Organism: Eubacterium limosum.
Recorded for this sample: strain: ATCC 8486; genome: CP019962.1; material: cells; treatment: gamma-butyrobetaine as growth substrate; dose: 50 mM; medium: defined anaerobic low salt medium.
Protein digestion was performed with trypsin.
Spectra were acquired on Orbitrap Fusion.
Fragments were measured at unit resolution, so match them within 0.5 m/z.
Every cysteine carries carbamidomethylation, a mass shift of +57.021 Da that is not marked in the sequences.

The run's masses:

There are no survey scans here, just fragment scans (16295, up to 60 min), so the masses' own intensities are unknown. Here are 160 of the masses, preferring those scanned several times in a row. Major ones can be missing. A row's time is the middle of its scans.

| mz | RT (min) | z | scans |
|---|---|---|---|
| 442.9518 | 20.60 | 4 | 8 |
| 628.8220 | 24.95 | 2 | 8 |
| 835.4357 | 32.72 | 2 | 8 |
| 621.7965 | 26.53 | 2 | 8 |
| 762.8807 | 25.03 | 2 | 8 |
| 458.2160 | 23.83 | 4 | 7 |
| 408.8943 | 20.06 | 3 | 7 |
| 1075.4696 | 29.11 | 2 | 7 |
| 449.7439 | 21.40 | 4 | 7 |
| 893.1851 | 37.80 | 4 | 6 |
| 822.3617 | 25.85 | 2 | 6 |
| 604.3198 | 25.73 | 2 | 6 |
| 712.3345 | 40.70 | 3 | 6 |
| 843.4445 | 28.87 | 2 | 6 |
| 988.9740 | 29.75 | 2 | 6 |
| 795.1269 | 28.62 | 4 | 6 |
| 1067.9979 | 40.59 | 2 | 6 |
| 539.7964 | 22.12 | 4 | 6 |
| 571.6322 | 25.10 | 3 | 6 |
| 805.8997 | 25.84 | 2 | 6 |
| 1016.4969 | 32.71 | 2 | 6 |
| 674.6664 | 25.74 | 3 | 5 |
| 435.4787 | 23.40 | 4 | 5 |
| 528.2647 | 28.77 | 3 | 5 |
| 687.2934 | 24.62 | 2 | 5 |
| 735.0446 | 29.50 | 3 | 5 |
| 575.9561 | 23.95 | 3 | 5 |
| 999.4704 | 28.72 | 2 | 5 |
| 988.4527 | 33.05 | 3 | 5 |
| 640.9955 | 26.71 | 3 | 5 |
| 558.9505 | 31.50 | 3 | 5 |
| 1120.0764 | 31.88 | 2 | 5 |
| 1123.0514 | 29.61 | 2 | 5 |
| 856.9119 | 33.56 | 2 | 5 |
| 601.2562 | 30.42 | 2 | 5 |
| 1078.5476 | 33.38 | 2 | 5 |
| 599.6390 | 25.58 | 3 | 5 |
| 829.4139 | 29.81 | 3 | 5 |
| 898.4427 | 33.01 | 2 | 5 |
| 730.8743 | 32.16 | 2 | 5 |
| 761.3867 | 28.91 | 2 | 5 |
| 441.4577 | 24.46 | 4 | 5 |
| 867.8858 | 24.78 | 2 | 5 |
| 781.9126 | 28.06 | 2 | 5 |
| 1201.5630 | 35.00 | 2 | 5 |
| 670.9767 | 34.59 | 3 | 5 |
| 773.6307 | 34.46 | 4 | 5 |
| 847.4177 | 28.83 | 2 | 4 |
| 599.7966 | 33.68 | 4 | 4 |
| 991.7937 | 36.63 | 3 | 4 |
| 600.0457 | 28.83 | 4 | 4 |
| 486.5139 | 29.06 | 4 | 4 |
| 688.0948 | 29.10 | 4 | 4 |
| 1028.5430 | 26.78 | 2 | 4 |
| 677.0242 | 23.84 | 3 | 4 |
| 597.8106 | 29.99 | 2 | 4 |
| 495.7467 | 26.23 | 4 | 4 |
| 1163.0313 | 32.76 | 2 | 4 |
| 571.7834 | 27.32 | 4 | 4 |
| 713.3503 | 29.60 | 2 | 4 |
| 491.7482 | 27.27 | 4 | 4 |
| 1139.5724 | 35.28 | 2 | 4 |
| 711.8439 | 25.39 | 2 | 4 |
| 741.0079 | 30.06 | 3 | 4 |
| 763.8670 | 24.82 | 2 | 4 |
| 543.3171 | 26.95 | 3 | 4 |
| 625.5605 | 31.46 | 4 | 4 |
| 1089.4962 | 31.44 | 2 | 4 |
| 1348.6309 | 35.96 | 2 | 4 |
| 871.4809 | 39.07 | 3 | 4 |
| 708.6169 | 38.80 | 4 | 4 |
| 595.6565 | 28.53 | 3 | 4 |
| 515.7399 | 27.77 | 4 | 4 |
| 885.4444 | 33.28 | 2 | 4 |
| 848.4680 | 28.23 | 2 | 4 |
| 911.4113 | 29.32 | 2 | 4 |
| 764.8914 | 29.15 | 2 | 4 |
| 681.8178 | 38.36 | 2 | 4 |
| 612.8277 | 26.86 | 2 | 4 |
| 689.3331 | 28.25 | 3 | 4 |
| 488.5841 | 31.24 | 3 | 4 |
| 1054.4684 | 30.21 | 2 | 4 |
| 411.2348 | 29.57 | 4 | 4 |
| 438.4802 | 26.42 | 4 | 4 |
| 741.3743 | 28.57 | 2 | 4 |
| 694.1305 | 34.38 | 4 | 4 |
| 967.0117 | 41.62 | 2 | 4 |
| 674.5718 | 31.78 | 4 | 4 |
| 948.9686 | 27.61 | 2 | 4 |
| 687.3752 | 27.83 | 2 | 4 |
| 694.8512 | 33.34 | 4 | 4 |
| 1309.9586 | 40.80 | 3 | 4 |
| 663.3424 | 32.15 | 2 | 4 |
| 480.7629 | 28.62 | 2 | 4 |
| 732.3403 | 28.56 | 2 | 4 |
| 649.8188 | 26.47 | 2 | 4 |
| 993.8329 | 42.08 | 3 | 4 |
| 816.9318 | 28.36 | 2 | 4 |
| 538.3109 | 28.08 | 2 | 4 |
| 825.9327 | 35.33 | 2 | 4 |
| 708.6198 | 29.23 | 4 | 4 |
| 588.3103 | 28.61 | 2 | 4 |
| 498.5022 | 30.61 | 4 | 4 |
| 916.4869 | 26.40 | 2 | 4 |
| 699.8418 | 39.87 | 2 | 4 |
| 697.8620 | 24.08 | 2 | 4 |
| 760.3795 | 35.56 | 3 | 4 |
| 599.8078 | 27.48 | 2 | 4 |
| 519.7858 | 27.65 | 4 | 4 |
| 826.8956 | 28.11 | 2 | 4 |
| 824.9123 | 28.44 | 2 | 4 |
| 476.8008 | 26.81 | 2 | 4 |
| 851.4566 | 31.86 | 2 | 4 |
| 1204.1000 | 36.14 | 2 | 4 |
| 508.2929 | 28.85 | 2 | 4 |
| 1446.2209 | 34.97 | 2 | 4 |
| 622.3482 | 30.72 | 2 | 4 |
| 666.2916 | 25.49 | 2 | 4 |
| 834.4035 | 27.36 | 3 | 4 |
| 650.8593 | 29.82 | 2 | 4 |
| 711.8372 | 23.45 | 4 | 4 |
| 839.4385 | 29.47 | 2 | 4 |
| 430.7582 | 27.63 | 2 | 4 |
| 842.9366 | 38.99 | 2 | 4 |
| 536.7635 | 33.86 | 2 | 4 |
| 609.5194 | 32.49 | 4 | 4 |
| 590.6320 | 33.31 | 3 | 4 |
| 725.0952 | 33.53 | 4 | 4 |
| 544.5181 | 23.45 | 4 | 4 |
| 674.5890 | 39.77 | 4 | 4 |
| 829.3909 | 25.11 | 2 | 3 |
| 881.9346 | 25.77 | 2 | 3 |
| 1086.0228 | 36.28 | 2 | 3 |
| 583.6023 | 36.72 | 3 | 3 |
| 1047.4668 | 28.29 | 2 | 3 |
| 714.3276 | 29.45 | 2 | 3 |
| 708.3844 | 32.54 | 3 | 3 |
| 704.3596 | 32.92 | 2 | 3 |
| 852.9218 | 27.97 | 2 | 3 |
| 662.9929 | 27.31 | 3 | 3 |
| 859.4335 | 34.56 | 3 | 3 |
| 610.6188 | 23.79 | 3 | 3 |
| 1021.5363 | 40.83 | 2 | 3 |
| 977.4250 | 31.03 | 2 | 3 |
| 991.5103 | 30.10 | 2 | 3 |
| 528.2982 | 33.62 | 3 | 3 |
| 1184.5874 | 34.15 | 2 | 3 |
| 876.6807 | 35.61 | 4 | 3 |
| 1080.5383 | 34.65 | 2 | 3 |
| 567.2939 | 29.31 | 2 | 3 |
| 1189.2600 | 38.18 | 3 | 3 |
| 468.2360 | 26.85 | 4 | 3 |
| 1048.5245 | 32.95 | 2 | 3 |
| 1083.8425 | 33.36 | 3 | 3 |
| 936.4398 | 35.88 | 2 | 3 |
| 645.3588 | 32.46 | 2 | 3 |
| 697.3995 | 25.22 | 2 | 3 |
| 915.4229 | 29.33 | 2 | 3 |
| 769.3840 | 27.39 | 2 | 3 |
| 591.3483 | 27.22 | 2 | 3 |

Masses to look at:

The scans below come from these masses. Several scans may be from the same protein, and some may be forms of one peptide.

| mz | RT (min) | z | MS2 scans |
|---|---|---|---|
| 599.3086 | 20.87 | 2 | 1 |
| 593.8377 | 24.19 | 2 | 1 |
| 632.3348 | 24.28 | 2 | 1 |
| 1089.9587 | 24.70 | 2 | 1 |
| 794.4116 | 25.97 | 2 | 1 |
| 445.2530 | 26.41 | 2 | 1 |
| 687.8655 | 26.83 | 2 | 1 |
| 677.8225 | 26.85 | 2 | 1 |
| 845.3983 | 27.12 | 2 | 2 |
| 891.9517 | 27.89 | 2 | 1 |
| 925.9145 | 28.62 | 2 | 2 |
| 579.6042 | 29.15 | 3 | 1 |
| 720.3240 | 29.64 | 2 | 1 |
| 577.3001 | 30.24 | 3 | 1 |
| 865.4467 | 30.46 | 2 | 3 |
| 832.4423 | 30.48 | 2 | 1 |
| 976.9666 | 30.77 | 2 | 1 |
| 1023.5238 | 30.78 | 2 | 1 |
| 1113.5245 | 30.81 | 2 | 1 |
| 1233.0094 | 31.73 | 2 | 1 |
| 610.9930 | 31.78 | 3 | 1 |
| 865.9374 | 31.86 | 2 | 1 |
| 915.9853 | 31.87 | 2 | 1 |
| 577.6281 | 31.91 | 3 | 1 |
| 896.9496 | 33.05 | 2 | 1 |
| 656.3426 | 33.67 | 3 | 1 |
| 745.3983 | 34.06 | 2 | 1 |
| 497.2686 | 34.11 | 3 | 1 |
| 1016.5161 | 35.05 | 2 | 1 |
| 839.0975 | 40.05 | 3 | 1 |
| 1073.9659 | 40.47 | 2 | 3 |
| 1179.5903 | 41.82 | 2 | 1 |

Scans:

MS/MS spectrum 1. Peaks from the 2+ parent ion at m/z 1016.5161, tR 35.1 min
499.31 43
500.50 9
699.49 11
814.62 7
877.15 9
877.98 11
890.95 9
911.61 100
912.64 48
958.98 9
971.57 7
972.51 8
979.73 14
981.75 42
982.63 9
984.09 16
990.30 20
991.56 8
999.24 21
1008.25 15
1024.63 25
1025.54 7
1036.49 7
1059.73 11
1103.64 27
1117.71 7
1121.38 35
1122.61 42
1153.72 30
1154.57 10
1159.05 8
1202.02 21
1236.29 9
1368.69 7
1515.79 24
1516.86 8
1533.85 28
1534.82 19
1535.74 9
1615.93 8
Peptide call: LTSDTFDVELPDSLPNIR (90%)
Interpreted peaks:
911.61 y8
912.64 y8 13C
499.31 y4
1121.38 b10
1153.72 y10
1533.85 b14
1103.64 b10-H2O
1024.63 y9
1515.79 b14-H2O
990.30 b9-H2O
1534.82 b14 13C
699.49 y6
1154.57 y10 13C
500.50 y4 13C
1516.86 b14-H2O 13C
1615.93 y14
991.56 b9-NH3
1025.54 y9 13C
814.62 y7

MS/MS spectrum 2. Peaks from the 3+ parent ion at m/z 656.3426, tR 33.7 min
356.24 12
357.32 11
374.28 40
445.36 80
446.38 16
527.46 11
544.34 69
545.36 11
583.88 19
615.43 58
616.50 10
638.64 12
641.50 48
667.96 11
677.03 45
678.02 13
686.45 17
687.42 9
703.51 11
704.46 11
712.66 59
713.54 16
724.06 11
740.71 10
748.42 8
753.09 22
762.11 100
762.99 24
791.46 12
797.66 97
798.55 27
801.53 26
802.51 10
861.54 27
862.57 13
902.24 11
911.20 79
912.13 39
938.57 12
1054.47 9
Peptide call: SFDKAELFDLDAAVAQVK (99%)
Interpreted peaks:
762.11 b14^2
797.66 b15^2
445.36 y4
911.20 b17^2
544.34 y5
712.66 b13^2
615.43 y6
641.50 b11^2
677.03 b12^2
374.28 y3
861.54 b16^2
801.53 y8
753.09 b14-H2O^2
583.88 b10^2
686.45 y7
446.38 y4 13C
938.57 b8
356.24 y3-H2O
791.46 b7
902.24 b17-H2O^2
703.51 b13-H2O^2
545.36 y5 13C
667.96 b12-H2O^2
527.46 b9^2
616.50 y6 13C
802.51 y8 13C
687.42 y7 13C

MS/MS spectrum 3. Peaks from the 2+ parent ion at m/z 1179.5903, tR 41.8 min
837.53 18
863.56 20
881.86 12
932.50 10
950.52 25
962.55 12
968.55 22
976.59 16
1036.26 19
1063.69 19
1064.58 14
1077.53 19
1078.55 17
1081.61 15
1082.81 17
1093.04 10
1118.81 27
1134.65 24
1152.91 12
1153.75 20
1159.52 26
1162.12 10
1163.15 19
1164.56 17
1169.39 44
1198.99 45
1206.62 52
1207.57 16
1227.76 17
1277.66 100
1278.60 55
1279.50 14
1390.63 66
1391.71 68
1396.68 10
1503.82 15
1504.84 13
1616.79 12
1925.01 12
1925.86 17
Peptide call: SSLPDELLIIAEDNADEVMGVK (90%)
Interpreted peaks:
1277.66 y12
1391.71 y13 13C
1390.63 y13
1278.60 y12 13C
1206.62 y11
950.52 b9-H2O
1134.65 b11-H2O
968.55 b9
1063.69 b10-H2O
1077.53 y10
1036.26 y19^2
837.53 b8-H2O
1925.86 b18 13C
1207.57 y11 13C
1081.61 b10
1503.82 y14
1064.58 b10-H2O 13C
1504.84 y14 13C
962.55 y9
1152.91 b11
1925.01 b18
1616.79 y15
1396.68 b13

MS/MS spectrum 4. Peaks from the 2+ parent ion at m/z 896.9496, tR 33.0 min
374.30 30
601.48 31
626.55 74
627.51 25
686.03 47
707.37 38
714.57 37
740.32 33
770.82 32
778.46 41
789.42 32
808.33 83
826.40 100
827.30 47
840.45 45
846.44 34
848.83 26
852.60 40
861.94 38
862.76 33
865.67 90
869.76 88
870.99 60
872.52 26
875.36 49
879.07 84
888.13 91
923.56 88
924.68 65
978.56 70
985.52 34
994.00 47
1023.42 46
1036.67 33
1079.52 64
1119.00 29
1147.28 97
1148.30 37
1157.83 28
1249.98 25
Peptide call: IPYLNLTGITDENDSK (99%)
Interpreted peaks:
888.13 prec-H2O^2
808.33 y7
978.56 y9
1079.52 y10
840.45 y15^2
707.37 y6
714.57 b6
601.48 b5
374.30 b3
872.52 b8

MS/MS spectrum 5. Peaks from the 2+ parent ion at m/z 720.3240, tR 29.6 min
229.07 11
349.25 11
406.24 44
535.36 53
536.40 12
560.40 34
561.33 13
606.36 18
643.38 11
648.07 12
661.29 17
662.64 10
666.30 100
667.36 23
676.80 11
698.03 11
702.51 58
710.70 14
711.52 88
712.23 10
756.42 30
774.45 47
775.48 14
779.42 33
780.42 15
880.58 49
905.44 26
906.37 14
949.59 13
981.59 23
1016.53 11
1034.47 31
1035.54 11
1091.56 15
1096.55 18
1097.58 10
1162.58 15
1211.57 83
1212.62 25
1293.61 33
Peptide call: DIDDTTLMEGAMK (99%)
Interpreted peaks:
666.30 y6
711.52 prec-H2O^2
1211.57 y11
535.36 y5
880.58 y8
774.45 b7
406.24 y4
560.40 b5
779.42 y7
1293.61 b12
1034.47 b9
756.42 b7-H2O
905.44 b8
1212.62 y11 13C
667.36 y6 13C
981.59 y9
606.36 y11^2
1096.55 y10
661.29 b6
780.42 y7 13C
1091.56 b10
1162.58 b11
906.37 b8 13C
775.48 b7 13C
561.33 b5 13C
536.40 y5 13C
1016.53 b9-H2O
229.07 b2
349.25 y3
1035.54 b9 13C
643.38 b6-H2O
1097.58 y10 13C

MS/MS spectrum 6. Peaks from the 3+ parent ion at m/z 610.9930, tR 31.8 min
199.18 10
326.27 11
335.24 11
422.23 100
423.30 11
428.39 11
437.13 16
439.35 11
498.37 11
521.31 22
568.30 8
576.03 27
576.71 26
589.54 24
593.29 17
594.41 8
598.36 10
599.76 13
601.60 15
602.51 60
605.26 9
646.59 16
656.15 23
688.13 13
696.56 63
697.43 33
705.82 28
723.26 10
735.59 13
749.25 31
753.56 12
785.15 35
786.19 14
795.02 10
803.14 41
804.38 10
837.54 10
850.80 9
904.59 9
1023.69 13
Peptide call: ILVITASPLAEDSVSCR (99%)
Interpreted peaks:
422.23 y3
696.56 b14-H2O^2 or y13^2
803.14 y15^2
749.25 b15^2
705.82 b14^2
656.15 b13^2
521.31 y4
646.59 y12^2
753.56 y14^2
423.30 y3 13C
439.35 b4
335.24 y2
326.27 b3
199.18 a2
723.26 y6
605.26 prec-H2O^3

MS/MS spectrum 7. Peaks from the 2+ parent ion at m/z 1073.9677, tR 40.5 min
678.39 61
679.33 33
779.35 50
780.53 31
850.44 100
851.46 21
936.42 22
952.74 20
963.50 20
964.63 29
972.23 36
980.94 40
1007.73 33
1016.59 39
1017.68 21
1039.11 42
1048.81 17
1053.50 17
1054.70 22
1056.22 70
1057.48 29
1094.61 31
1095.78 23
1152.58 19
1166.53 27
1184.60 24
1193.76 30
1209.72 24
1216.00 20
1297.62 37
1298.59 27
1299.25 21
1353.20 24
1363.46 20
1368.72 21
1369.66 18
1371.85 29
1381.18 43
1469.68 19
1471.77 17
Peptide call: ENWFDFDVMIATPDMMGK (90%)
Interpreted peaks:
850.44 y8
678.39 y6
779.35 y7
1297.62 b10
679.33 y6 13C
1094.61 y10
780.53 y7 13C
1193.76 y11
1298.59 b10 13C
1166.53 b9-H2O
1184.60 b9
1095.78 y10 13C
936.42 b7-H2O
851.46 y8 13C
1368.72 b11
963.50 y9
952.74 y16^2
1469.68 b12
1369.66 b11 13C
1053.50 b8

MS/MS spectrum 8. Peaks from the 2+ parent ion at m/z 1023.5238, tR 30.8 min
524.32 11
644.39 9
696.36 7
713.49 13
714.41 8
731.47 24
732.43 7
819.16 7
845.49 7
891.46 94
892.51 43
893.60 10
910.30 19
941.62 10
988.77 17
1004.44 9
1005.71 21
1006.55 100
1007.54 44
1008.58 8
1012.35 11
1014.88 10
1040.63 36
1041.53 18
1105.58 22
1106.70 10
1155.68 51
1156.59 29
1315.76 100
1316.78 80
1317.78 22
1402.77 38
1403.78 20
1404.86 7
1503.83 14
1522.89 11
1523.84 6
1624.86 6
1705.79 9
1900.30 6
Peptide call: VQISDTSPIVDPGNVTFEK (99%)
Interpreted peaks:
1315.76 y12
1006.55 y9
891.46 y8
1316.78 y12 13C
1155.68 b11
1007.54 y9 13C
892.51 y8 13C
1402.77 y13
1040.63 b10
1156.59 b11 13C
731.47 b7
1105.58 y10
1403.78 y13 13C
910.30 y17^2
1041.53 b10 13C
1503.83 y14
713.49 b7-H2O
1522.89 b15
524.32 y4
1106.70 y10 13C
1014.88 prec-H2O^2
941.62 b9
1705.79 y16
644.39 b6
732.43 b7 13C
1523.84 b15 13C

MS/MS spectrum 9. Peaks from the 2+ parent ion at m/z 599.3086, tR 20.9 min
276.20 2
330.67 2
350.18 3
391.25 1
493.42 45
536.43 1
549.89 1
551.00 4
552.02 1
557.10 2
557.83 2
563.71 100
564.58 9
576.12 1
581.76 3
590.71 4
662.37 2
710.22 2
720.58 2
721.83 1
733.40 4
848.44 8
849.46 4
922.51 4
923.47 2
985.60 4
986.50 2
Peptide call: VLHDASLADEK (99%)
Interpreted peaks:
493.42 y9^2
848.44 y8
849.46 y8 13C
985.60 y9
733.40 y7
922.51 b9
350.18 b3
276.20 y2
923.47 b9 13C
986.50 y9 13C
391.25 y3

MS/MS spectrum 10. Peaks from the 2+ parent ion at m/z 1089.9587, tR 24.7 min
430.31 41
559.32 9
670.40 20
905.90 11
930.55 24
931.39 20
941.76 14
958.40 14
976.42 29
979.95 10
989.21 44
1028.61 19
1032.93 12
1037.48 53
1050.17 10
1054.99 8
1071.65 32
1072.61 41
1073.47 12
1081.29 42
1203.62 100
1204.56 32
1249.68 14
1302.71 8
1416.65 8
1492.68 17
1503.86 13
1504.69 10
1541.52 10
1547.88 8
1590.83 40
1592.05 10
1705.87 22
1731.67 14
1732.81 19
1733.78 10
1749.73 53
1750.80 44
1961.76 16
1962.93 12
Peptide call: DSN[Deamidated]GVDSSNVLCNEQEPDAK (95%)
Interpreted peaks:
1203.62 y10
1749.73 b16
1750.80 b16 13C
989.21 y18^2
1081.29 prec-H2O^2
430.31 y4
1072.61 b11-NH3 or y9-H2O
1590.83 y14
1204.56 y10 13C
1071.65 b11-H2O
976.42 b10
930.55 y8
1705.87 y15
670.40 y6-NH3
1732.81 b16-NH3
1492.68 b14
1961.76 b18
958.40 b10-H2O
1249.68 b12
1503.86 y13
1962.93 b18 13C
1032.93 y19^2
1733.78 b16-NH3 13C
1504.69 y13 13C
559.32 y5
1302.71 y11
1416.65 y12

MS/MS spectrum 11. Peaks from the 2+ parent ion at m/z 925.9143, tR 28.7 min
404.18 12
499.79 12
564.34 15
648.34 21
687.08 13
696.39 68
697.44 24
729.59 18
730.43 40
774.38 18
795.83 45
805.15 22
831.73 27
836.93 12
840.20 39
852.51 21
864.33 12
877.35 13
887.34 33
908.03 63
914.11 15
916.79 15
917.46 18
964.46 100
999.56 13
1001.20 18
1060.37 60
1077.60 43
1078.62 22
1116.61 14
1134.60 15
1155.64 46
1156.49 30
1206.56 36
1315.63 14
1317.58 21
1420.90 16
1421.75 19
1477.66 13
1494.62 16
Peptide call: TAALCQEINDSEWGEK (99%)
Interpreted peaks:
964.46 y8
1077.60 y9
840.20 y14^2
1206.56 y10
887.34 b8
1078.62 y9 13C
648.34 y5
1317.58 y11-NH3
774.38 b7
1494.62 y12
916.79 prec-H2O^2
1315.63 b12-NH3
1116.61 b10
1477.66 y12-NH3

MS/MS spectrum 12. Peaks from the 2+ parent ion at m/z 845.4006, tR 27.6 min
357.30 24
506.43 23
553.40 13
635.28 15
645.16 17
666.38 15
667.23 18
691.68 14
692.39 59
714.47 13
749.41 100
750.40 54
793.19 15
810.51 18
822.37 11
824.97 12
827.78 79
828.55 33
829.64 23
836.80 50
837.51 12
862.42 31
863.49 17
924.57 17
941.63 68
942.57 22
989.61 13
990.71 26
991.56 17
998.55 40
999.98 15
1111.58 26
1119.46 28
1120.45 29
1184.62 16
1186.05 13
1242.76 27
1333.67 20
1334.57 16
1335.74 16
Peptide call: NEITLEQIGGEDSER (99%)
Interpreted peaks:
749.41 y7
941.63 b8
692.39 y6
750.40 y7 13C
836.80 prec-H2O^2
998.55 b9
862.42 y8
1119.46 y10
990.71 y9
357.30 b3
506.43 y4
942.57 b8 13C
1333.67 y12
810.51 b7-H2O
863.49 y8 13C
991.56 y9 13C
924.57 b8-NH3
1184.62 b11
1334.57 y12 13C
635.28 y5
553.40 b5-H2O

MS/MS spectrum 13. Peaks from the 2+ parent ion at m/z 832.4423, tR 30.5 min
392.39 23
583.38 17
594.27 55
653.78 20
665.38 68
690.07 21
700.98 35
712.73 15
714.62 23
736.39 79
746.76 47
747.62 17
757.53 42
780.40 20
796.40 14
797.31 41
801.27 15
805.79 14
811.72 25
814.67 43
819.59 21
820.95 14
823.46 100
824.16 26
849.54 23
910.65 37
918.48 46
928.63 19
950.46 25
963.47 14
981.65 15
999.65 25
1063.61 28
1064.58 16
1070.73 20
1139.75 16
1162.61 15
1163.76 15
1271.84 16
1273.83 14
Peptide call: LSETAVLTLAASDGTSK (99%)
Interpreted peaks:
823.46 prec-H2O^2
736.39 y8
665.38 y7
594.27 y6
910.65 b9-H2O
1063.61 y11
999.65 b10
950.46 y10
714.62 b7
849.54 y9
392.39 y4
1070.73 b11
928.63 b9
583.38 b6-H2O
1064.58 y11 13C
1139.75 b12-H2O
1162.61 y12
981.65 b10-H2O

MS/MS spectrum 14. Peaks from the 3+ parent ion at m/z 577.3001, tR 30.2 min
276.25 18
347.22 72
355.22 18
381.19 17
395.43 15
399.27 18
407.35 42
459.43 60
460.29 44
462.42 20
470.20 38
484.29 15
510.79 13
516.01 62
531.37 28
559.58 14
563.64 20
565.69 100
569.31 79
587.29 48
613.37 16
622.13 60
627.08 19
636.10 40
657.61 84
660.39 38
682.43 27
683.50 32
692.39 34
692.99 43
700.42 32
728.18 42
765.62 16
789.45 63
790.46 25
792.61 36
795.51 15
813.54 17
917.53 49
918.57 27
Peptide call: EASEAVLLQEEALAEK (99%)
Interpreted peaks:
657.61 y12^2
569.31 b6-H2O
347.22 y3
789.45 y7
516.01 y9^2
622.13 y11^2
459.43 y8^2
917.53 y8
587.29 b6
460.29 y4
728.18 b14^2
407.35 b8^2
636.10 b12^2
660.39 y6
470.20 b5-H2O
792.61 b15^2
692.39 b13^2
683.50 b13-H2O^2
700.42 b7
531.37 y5
682.43 b7-H2O
918.57 y8 13C
790.46 y7 13C
462.42 b9-H2O^2
627.08 b12-H2O^2
399.27 b4-H2O
276.25 y2
813.54 b8
765.62 y14^2
795.51 b8-H2O
395.43 y7^2

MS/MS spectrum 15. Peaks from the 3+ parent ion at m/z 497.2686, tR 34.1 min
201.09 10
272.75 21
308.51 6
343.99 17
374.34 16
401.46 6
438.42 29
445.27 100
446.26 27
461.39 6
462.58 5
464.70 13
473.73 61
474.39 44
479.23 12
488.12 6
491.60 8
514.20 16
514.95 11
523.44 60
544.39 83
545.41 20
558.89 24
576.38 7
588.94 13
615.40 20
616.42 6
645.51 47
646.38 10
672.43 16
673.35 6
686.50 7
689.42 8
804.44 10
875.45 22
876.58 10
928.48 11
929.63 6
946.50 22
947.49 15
Against scan 2, the neutral mass is about 477.22 Da lighter. Recurring here: that scan's y3, y4, y5, y6 and y7. Shifted by that mass, divided by the ion's charge: scan 2's b8 to 461.39 (b4 here), b12^2 to 438.42 (b8^2 here), b13^2 to 473.73 (b9^2 here), b14^2 to 523.44 (b10^2 here), b15^2 to 558.89 (b11^2 here).
Peptide call: AELFDLDAAVAQVK (99%)
Interpreted peaks:
445.27 y4
544.39 y5
473.73 b9^2
523.44 b10^2
645.51 y12^2
438.42 b8^2
446.26 y4 13C
558.89 b11^2
875.45 b8
946.50 b9
272.75 y5^2
615.40 y6
545.41 y5 13C
343.99 y7^2
672.43 b13^2
374.34 y3
947.49 b9 13C
588.94 y11^2
928.48 b9-H2O
876.58 b8 13C
804.44 b7
201.09 b2
491.60 prec-H2O^3
689.42 b6
576.38 b5
686.50 y7
308.51 y6^2
461.39 b4
401.46 y8^2
616.42 y6 13C
929.63 b9-H2O 13C

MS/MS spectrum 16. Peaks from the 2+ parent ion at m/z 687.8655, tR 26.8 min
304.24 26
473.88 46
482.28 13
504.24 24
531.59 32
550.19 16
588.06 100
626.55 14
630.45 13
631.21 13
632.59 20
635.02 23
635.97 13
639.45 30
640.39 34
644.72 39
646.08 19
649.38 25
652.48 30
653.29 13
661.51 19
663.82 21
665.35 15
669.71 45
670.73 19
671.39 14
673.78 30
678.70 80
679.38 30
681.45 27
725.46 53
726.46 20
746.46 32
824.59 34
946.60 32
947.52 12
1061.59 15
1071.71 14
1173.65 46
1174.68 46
Peptide call: SILDSINKAEER (99%)
Interpreted peaks:
588.06 y10^2
678.70 prec-H2O^2
725.46 b7-H2O
1174.68 y10
473.88 y8^2
644.72 y11^2
946.60 y8
531.59 y9^2
746.46 y6
304.24 y2
504.24 y4
632.59 y5
1061.59 y9
1071.71 b10
947.52 y8 13C

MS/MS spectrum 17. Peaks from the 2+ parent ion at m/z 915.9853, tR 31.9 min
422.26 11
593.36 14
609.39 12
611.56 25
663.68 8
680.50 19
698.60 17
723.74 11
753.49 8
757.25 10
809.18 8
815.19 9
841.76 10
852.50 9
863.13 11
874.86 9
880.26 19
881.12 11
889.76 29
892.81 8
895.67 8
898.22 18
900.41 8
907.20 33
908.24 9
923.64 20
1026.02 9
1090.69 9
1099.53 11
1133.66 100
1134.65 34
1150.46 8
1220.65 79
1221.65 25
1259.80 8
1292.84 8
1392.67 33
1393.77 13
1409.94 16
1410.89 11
Peptide call: ILVITASPLAEDSVSCR (99%)
Interpreted peaks:
1133.66 y10
1220.65 y11
1134.65 y10 13C
1392.67 y13
907.20 prec-H2O^2
611.56 b6
1221.65 y11 13C
923.64 y8
680.50 b7-H2O
698.60 b7
1409.94 b14
1393.77 y13 13C
422.26 y3
1410.89 b14 13C
852.50 y7
1090.69 b11-H2O
1292.84 b13-H2O
753.49 y14^2

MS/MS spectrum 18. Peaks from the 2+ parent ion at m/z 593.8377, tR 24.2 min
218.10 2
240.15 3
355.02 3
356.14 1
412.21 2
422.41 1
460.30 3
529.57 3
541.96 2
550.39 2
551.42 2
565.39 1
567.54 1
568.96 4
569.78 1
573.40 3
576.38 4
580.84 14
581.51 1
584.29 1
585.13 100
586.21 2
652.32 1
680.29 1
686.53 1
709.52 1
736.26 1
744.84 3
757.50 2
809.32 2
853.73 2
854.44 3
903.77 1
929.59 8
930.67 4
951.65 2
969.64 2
Peptide call: EKGDALILEAK (99%)
Interpreted peaks:
585.13 prec-H2O^2
929.59 y9
930.67 y9 13C
854.44 y8-H2O
529.57 y10^2
573.40 y5
460.30 y4
240.15 b2-H2O
969.64 b9
412.21 b4-H2O

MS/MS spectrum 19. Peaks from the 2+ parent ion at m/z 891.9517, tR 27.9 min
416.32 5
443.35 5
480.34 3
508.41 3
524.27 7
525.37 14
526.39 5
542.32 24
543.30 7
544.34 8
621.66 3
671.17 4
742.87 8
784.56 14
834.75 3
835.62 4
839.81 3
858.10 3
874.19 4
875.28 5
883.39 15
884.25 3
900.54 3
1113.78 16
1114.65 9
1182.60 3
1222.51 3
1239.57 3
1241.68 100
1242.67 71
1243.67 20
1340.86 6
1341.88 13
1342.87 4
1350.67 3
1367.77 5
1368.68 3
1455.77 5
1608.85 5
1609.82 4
Peptide call: NTLNVPEDQDLQLQR (99%)
Interpreted peaks:
1241.68 y10
1242.67 y10 13C
542.32 b5
525.37 b5-NH3
784.56 y13^2
544.34 y4
543.30 b5 13C
524.27 b5-H2O
1340.86 y11
416.32 y3
1367.77 b12
443.35 b4
1608.85 b14
1609.82 b14 13C
508.41 y8^2
1350.67 b12-NH3
900.54 y7
1239.57 b11
1368.68 b12 13C

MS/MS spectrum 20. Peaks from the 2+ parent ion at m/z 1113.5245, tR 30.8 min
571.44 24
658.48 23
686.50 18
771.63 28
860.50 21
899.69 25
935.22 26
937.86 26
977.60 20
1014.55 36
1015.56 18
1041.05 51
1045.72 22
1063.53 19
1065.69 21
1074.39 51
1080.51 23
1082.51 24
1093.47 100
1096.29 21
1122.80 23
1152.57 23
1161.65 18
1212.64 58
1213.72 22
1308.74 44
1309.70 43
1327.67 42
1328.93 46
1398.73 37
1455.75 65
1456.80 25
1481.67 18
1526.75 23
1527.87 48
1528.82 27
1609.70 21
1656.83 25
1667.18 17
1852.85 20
Peptide call: LKEAEEAGADFFGEDEIIDK (90%)
Interpreted peaks:
1455.75 y13
1212.64 y10
1308.74 b12
1309.70 b12 13C
1327.67 y11
1398.73 y12
1014.55 b10
771.63 b7
899.69 b9
1456.80 y13 13C
571.44 b5
1526.75 y14
1213.72 y10 13C
1065.69 y9
1609.70 b15
1015.56 b10 13C
1161.65 b11

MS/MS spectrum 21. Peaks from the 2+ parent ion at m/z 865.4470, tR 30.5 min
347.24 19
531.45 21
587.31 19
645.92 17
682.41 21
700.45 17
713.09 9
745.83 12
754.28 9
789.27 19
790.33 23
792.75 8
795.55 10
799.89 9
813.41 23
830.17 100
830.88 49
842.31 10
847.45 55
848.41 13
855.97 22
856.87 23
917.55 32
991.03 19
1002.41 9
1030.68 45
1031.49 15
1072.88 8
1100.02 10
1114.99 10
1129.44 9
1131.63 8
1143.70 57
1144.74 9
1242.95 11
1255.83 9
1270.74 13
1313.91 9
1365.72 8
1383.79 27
Same neutral mass as scan 14, at another charge and at about the same time. The peaks in common include that scan's b6, b7, b8, y3, y5 and y8.
Peptide call: EASEAVLLQEEALAEK (99%)
Interpreted peaks:
1143.70 y10
1030.68 y9
917.55 y8
1383.79 b13
813.41 b8
682.41 b7-H2O
531.45 y5
347.24 y3
587.31 b6
700.45 b7
1031.49 y9 13C
1270.74 b12
795.55 b8-H2O
713.09 y13-H2O^2
1313.91 y12
1144.74 y10 13C
1365.72 b13-H2O

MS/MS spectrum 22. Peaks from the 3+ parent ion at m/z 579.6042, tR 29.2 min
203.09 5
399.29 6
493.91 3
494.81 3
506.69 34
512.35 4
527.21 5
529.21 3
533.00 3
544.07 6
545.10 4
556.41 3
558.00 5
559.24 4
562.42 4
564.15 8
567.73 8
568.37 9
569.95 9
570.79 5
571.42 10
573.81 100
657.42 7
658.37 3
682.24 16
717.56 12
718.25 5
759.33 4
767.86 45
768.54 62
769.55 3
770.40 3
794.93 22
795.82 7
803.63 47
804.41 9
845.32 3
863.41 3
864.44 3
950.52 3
Peptide call: MATANFDESIEMHIK (99%)
Interpreted peaks:
573.81 prec-H2O^3
803.63 y14^2
767.86 y13^2
682.24 y11^2
717.56 y12^2
657.42 y5
203.09 b2
770.40 y6
658.37 y5 13C
493.91 y8^2

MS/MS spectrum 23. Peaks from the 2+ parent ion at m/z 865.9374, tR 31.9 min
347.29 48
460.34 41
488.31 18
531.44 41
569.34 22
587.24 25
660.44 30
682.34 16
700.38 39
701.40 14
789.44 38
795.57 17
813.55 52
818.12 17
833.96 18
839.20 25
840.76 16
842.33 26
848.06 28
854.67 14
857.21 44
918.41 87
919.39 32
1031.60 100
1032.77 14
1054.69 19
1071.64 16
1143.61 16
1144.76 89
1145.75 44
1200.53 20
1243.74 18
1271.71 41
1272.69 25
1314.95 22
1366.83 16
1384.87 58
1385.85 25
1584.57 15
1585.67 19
Compared with scan 21, this peptide measures about 0.98 Da heavier. Recurring here: that scan's b6, b7, b8, y3 and y5.
Peptide call: EASEAVLLQ[Deamidated]EEALAEK (99%)
Interpreted peaks:
1031.60 y9
1144.76 y10
918.41 y8
1384.87 b13
813.55 b8
347.29 y3
1145.75 y10 13C
857.21 prec-H2O^2
1271.71 b12
460.34 y4
531.44 y5
700.38 b7
789.44 y7
919.39 y8 13C
660.44 y6
1272.69 b12 13C
587.24 b6
1385.85 b13 13C
569.34 b6-H2O
1314.95 y12
1200.53 b11
1054.69 b10-NH3
488.31 b5
1243.74 y11
795.57 b8-H2O
682.34 b7-H2O
1071.64 b10
1366.83 b13-H2O
1032.77 y9 13C
701.40 b7 13C

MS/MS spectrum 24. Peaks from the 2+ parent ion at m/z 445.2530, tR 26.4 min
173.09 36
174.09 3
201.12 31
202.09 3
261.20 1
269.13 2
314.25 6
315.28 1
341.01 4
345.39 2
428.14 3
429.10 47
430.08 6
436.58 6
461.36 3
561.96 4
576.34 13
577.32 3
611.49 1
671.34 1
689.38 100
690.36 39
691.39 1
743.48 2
Relative to scan 16, the neutral mass is about 485.23 Da lighter. Shifted by that mass, divided by the ion's charge: that scan's y6 to 261.20 (y2 here), y8 to 461.36 (y4 here), y9 to 576.34 (y5 here), y10 to 689.38 (y6 here), y10^2 to 345.39 (y6^2 here).
Peptide call: SILDSINK (99%)
Interpreted peaks:
689.38 y6
690.36 y6 13C
173.09 a2
201.12 b2
576.34 y5
314.25 b3
577.32 y5 13C
461.36 y4
345.39 y6^2
743.48 b7
261.20 y2

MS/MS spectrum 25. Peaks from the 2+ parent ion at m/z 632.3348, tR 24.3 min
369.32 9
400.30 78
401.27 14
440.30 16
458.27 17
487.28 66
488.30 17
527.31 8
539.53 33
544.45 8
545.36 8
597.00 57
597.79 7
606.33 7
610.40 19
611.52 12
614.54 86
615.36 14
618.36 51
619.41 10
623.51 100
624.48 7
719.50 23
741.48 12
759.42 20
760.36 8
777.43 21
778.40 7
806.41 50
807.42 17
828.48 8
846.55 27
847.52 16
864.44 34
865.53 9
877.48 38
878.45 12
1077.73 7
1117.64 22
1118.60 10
Peptide call: SVTVASTMSPGVK (99%)
Interpreted peaks:
623.51 prec-H2O^2
400.30 y4
487.28 y5
618.36 y6
806.41 y8
877.48 y9
864.44 b9
539.53 y11^2
719.50 y7
1117.64 b12
777.43 b8
759.42 b8-H2O
807.42 y8 13C
458.27 b5
488.30 y5 13C
440.30 b5-H2O
401.27 y4 13C
878.45 y9 13C
1118.60 b12 13C
619.41 y6 13C
369.32 b4-H2O
865.53 b9 13C
760.36 b8-H2O 13C
527.31 b6-H2O
545.36 b6
778.40 b8 13C
1077.73 y11

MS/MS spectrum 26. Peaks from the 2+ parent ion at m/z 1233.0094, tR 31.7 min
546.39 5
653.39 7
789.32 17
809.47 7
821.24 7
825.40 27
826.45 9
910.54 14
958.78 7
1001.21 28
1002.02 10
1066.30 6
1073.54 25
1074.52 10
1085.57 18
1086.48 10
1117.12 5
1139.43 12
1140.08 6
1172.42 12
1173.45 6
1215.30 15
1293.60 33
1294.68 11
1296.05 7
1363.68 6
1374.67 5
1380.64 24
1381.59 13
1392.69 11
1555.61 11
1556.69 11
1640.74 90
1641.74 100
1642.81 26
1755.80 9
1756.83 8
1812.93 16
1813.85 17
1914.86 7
Peptide call: GMFESTGDPYSGYYTEEEFQK (99%)
Interpreted peaks:
1641.74 y13 13C
1640.74 y13
1293.60 y10
1001.21 y17^2
825.40 b8
1073.54 y8
1380.64 y11
1085.57 b10
1813.85 y15 13C
1812.93 y15
910.54 y7
1381.59 y11 13C
1139.43 y19^2
1172.42 b11
1392.69 b13
1294.68 y10 13C
1556.69 b14 13C
1555.61 b14
1086.48 b10 13C
1074.52 y8 13C
826.45 b8 13C
1755.80 y14
1756.83 y14 13C
653.39 b6
809.47 y6
821.24 y13^2
1914.86 b17
1363.68 y11-NH3
1173.45 b11 13C
1374.67 b13-H2O

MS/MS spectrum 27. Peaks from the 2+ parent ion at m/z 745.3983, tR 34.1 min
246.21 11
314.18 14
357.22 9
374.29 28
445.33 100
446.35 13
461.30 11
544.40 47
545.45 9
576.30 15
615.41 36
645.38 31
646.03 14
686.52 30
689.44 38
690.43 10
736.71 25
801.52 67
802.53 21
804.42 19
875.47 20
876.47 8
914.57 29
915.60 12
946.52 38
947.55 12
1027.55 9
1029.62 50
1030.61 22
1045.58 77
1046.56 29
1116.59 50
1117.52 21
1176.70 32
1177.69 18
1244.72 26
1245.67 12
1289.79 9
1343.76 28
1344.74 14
The same neutral mass as scan 15, at another charge and at about the same time. The peaks in common include scan 15's b8, b9, y3, y4, y5, y6, y7 and y12^2.
Peptide call: AELFDLDAAVAQVK (99%)
Interpreted peaks:
445.33 y4
1045.58 b10
801.52 y8
1029.62 y10
1116.59 b11
544.40 y5
689.44 b6
946.52 b9
615.41 y6
1176.70 y11
645.38 y12^2
686.52 y7
1046.56 b10 13C
914.57 y9
374.29 y3
1343.76 b13
1244.72 b12
736.71 prec-H2O^2
1030.61 y10 13C
1117.52 b11 13C
802.53 y8 13C
875.47 b8
804.42 b7
1177.69 y11 13C
576.30 b5
1344.74 b13 13C
314.18 b3
446.35 y4 13C
915.60 y9 13C
947.55 b9 13C
1245.67 b12 13C
246.21 y2
461.30 b4
690.43 b6 13C
357.22 y3-NH3
545.45 y5 13C
1289.79 y12
1027.55 b10-H2O
876.47 b8 13C

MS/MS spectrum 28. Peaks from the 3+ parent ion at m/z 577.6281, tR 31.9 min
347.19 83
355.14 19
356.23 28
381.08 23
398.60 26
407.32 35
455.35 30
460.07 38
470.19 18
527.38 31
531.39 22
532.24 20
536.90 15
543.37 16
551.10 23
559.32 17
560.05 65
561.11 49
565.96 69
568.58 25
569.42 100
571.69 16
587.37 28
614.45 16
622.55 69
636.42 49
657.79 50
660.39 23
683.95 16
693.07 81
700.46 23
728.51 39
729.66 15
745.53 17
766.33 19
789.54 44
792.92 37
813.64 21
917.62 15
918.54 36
The same neutral mass as scan 23, in a different charge state and at about the same time. Recurring here: scan 23's b6, b7, b8, y3, y5, y6, y7 and y8.
Peptide call: EASEAVLLQ[Deamidated]EEALAEK (99%)
Interpreted peaks:
347.19 y3
693.07 b13^2
622.55 y11^2
657.79 y12^2
636.42 b12^2
789.54 y7
728.51 b14^2
460.07 y8^2
792.92 b15^2
918.54 y8
407.32 b8^2
527.38 b10-H2O^2
587.37 b6
700.46 b7
660.39 y6
531.39 y5
813.64 b8
766.33 y14^2
470.19 b5-H2O
559.32 a6
683.95 b13-H2O^2
571.69 prec-H2O^3

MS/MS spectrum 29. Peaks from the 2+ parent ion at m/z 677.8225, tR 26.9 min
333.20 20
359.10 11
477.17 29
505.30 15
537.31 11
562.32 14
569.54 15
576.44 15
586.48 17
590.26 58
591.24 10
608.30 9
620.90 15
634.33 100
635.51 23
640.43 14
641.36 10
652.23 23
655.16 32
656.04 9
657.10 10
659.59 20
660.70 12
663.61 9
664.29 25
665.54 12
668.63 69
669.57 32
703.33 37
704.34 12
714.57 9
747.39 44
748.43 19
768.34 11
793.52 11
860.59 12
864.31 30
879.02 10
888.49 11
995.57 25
Peptide call: ESYDLIETAGEK (99%)
Interpreted peaks:
634.33 y6
668.63 prec-H2O^2
590.26 b5-H2O
747.39 y7
703.33 b6-H2O
477.17 b4-H2O
635.51 y6 13C
333.20 y3
748.43 y7 13C
505.30 y5
704.34 b6-H2O 13C
860.59 y8
591.24 b5-H2O 13C
608.30 b5

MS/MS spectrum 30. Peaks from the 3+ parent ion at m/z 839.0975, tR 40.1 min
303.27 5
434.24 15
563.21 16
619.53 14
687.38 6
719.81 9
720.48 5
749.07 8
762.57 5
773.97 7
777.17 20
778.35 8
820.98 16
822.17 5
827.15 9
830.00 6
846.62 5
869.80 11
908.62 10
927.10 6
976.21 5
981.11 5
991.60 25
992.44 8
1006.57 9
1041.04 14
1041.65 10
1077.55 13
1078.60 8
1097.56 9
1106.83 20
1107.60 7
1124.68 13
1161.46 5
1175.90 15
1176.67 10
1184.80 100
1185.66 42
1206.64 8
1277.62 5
Peptide call: RSSLPDELLIIAEDNADEVMGVK at M+1 (90%)
Interpreted peaks:
1184.80 b22^2
991.60 b18^2
1106.83 b20^2
777.17 b14^2
563.21 b10^2
1175.90 b22-H2O^2
434.24 y4
619.53 b11^2
1041.04 b19^2
1124.68 b10
1077.55 y10
869.80 b16^2
719.81 b13^2
1097.56 b20-H2O^2
1078.60 y10 13C
1206.64 y11
927.10 b17^2
303.27 y3
1277.62 y12

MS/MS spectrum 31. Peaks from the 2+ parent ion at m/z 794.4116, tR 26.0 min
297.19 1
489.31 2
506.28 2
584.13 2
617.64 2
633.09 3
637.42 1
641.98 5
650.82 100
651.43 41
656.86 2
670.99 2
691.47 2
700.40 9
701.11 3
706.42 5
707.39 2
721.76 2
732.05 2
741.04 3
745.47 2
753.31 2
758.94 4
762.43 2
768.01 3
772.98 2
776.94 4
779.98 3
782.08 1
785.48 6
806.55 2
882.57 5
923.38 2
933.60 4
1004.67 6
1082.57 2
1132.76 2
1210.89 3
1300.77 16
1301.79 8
Peptide call: GMVPAQAQVSLQGSSK (99%)
Interpreted peaks:
650.82 y13^2
1300.77 y13
700.40 y14^2
1301.79 y13 13C
1004.67 y10
785.48 prec-H2O^2
882.57 b9
706.42 y7
641.98 y13-H2O^2
933.60 y9
1210.89 b12
1082.57 b11
707.39 y7 13C
637.42 b7-H2O

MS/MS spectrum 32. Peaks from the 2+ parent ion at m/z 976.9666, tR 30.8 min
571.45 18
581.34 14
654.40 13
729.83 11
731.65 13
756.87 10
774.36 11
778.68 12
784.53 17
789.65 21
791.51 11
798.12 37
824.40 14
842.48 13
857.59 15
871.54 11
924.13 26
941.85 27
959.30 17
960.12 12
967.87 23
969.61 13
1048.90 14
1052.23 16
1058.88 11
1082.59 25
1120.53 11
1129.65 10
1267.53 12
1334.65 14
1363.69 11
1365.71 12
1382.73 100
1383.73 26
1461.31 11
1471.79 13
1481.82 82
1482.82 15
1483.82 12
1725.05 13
Peptide call: TQEIVN[Deamidated]NACLEVEAFSK (85%) or something unlisted (15%)
Interpreted peaks:
1382.73 y12
1481.82 y13
798.12 y14^2
1383.73 y12 13C
1082.59 y9
967.87 prec-H2O^2
571.45 b5
1482.82 y13 13C
581.34 y5
1365.71 y12-NH3
791.51 y7-H2O
871.54 b8

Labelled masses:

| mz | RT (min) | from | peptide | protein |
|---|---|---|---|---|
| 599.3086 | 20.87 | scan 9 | VLHDASLADEK | V/A-type H+-transporting ATPase subunit G/H (A0AAC9QX55) |
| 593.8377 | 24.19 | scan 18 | EKGDALILEAK | V/A-type H+-transporting ATPase subunit G/H (A0AAC9QX55) |
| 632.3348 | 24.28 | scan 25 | SVTVASTMSPGVK | rplA |
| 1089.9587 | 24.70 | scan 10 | DSN[Deamidated]GVDSSNVLCNEQEPDAK | Fibronectin type III domain protein (A0AAC9QXT7) |
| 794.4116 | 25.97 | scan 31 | GMVPAQAQVSLQGSSK | Fibronectin type III domain protein (A0AAC9QXT7) |
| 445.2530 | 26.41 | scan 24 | SILDSINK | V/A-type H+-transporting ATPase subunit G/H (A0AAC9QX55) |
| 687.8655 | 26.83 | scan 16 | SILDSINKAEER | V/A-type H+-transporting ATPase subunit G/H (A0AAC9QX55) |
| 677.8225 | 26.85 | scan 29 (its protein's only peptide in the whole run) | ESYDLIETAGEK | Bifunctional folate synthesis protein (A0AAC9W388) (rests on one peptide) |
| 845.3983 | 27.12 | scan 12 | NEITLEQIGGEDSER | Fibronectin type III domain protein (A0AAC9QXT7) |
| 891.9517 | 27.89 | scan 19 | NTLNVPEDQDLQLQR | Carboxyl-terminal protease (A0AAC9QVR0) |
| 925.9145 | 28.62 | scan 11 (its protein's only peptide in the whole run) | TAALCQEINDSEWGEK | glpK (rests on one peptide) |
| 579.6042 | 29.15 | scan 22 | MATANFDESIEMHIK | rplA |
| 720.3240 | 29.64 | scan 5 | DIDDTTLMEGAMK | Carboxyl-terminal protease (A0AAC9QVR0) |
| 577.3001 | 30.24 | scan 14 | EASEAVLLQEEALAEK | V/A-type H+-transporting ATPase subunit G/H (A0AAC9QX55) |
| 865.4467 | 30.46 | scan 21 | EASEAVLLQEEALAEK | V/A-type H+-transporting ATPase subunit G/H (A0AAC9QX55) |
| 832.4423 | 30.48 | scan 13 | LSETAVLTLAASDGTSK | Fibronectin type III domain protein (A0AAC9QXT7) |
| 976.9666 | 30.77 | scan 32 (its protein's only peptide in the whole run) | TQEIVN[Deamidated]NACLEVEAFSK | azoR (rests on one peptide) |
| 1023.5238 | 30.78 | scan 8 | VQISDTSPIVDPGNVTFEK | Fibronectin type III domain protein (A0AAC9QXT7) |
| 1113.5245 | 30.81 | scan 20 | LKEAEEAGADFFGEDEIIDK | rplA |
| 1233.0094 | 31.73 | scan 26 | GMFESTGDPYSGYYTEEEFQK | Carboxyl-terminal protease (A0AAC9QVR0) |
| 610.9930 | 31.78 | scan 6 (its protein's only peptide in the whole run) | ILVITASPLAEDSVSCR | azoR (rests on one peptide) |
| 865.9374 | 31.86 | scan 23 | EASEAVLLQ[Deamidated]EEALAEK | V/A-type H+-transporting ATPase subunit G/H (A0AAC9QX55) |
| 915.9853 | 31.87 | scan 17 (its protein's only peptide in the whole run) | ILVITASPLAEDSVSCR | azoR (rests on one peptide) |
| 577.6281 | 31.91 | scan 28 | EASEAVLLQ[Deamidated]EEALAEK | V/A-type H+-transporting ATPase subunit G/H (A0AAC9QX55) |
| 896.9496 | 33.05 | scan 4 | IPYLNLTGITDENDSK | Fibronectin type III domain protein (A0AAC9QXT7) |
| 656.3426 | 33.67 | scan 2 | SFDKAELFDLDAAVAQVK | rplA |
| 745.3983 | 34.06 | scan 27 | AELFDLDAAVAQVK | rplA |
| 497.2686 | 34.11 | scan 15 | AELFDLDAAVAQVK | rplA |
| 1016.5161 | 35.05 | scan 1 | LTSDTFDVELPDSLPNIR | Fibronectin type III domain protein (A0AAC9QXT7) |
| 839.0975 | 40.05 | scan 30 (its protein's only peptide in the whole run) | RSSLPDELLIIAEDNADEVMGVK at M+1 | Glutamine amidotransferase (A0AAC9QW64) (rests on one peptide) |
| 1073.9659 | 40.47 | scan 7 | ENWFDFDVMIATPDMMGK | rplA |
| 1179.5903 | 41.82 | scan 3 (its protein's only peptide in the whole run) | SSLPDELLIIAEDNADEVMGVK | Glutamine amidotransferase (A0AAC9QW64) (rests on one peptide) |

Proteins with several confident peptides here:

- Scans 1, 4, 8, 10, 12, 13 and 31: 7 peptides of Fibronectin type III domain protein (B2M23_20125, A0AAC9QXT7). These scans cover residues 102-118, 149-168, 192-207, 275-293, 957-971, 999-1014 and 1719-1736 of its 1745 residues.
- Scans 2, 7, 15, 20, 22, 25 and 27: 6 peptides of Large ribosomal subunit protein uL1 (rplA, A0AAC9W2D1). These scans cover residues 13-30, 32-46, 83-102, 106-123 and 211-223 of its 229 residues.
- Scans 3 and 30: 2 peptides of Glutamine amidotransferase (B2M23_15450, A0AAC9QW64). These scans cover residues 135-157 of its 193 residues.
- Scans 5, 19 and 26: 3 peptides of Carboxyl-terminal protease (B2M23_14155, A0AAC9QVR0). These scans cover residues 69-102 and 377-391 of its 399 residues.
- Scans 6, 17 and 32: 2 peptides of FMN dependent NADH:quinone oxidoreductase (azoR, A0AAC9QUK1). These scans cover residues 4-20 and 183-199 of its 201 residues.
- Scans 9, 14, 16, 18, 21, 23, 24 and 28: 5 peptides of V/A-type H+-transporting ATPase subunit G/H (B2M23_17640, A0AAC9QX55). These scans cover residues 2-13, 38-64 and 69-79 of its 102 residues.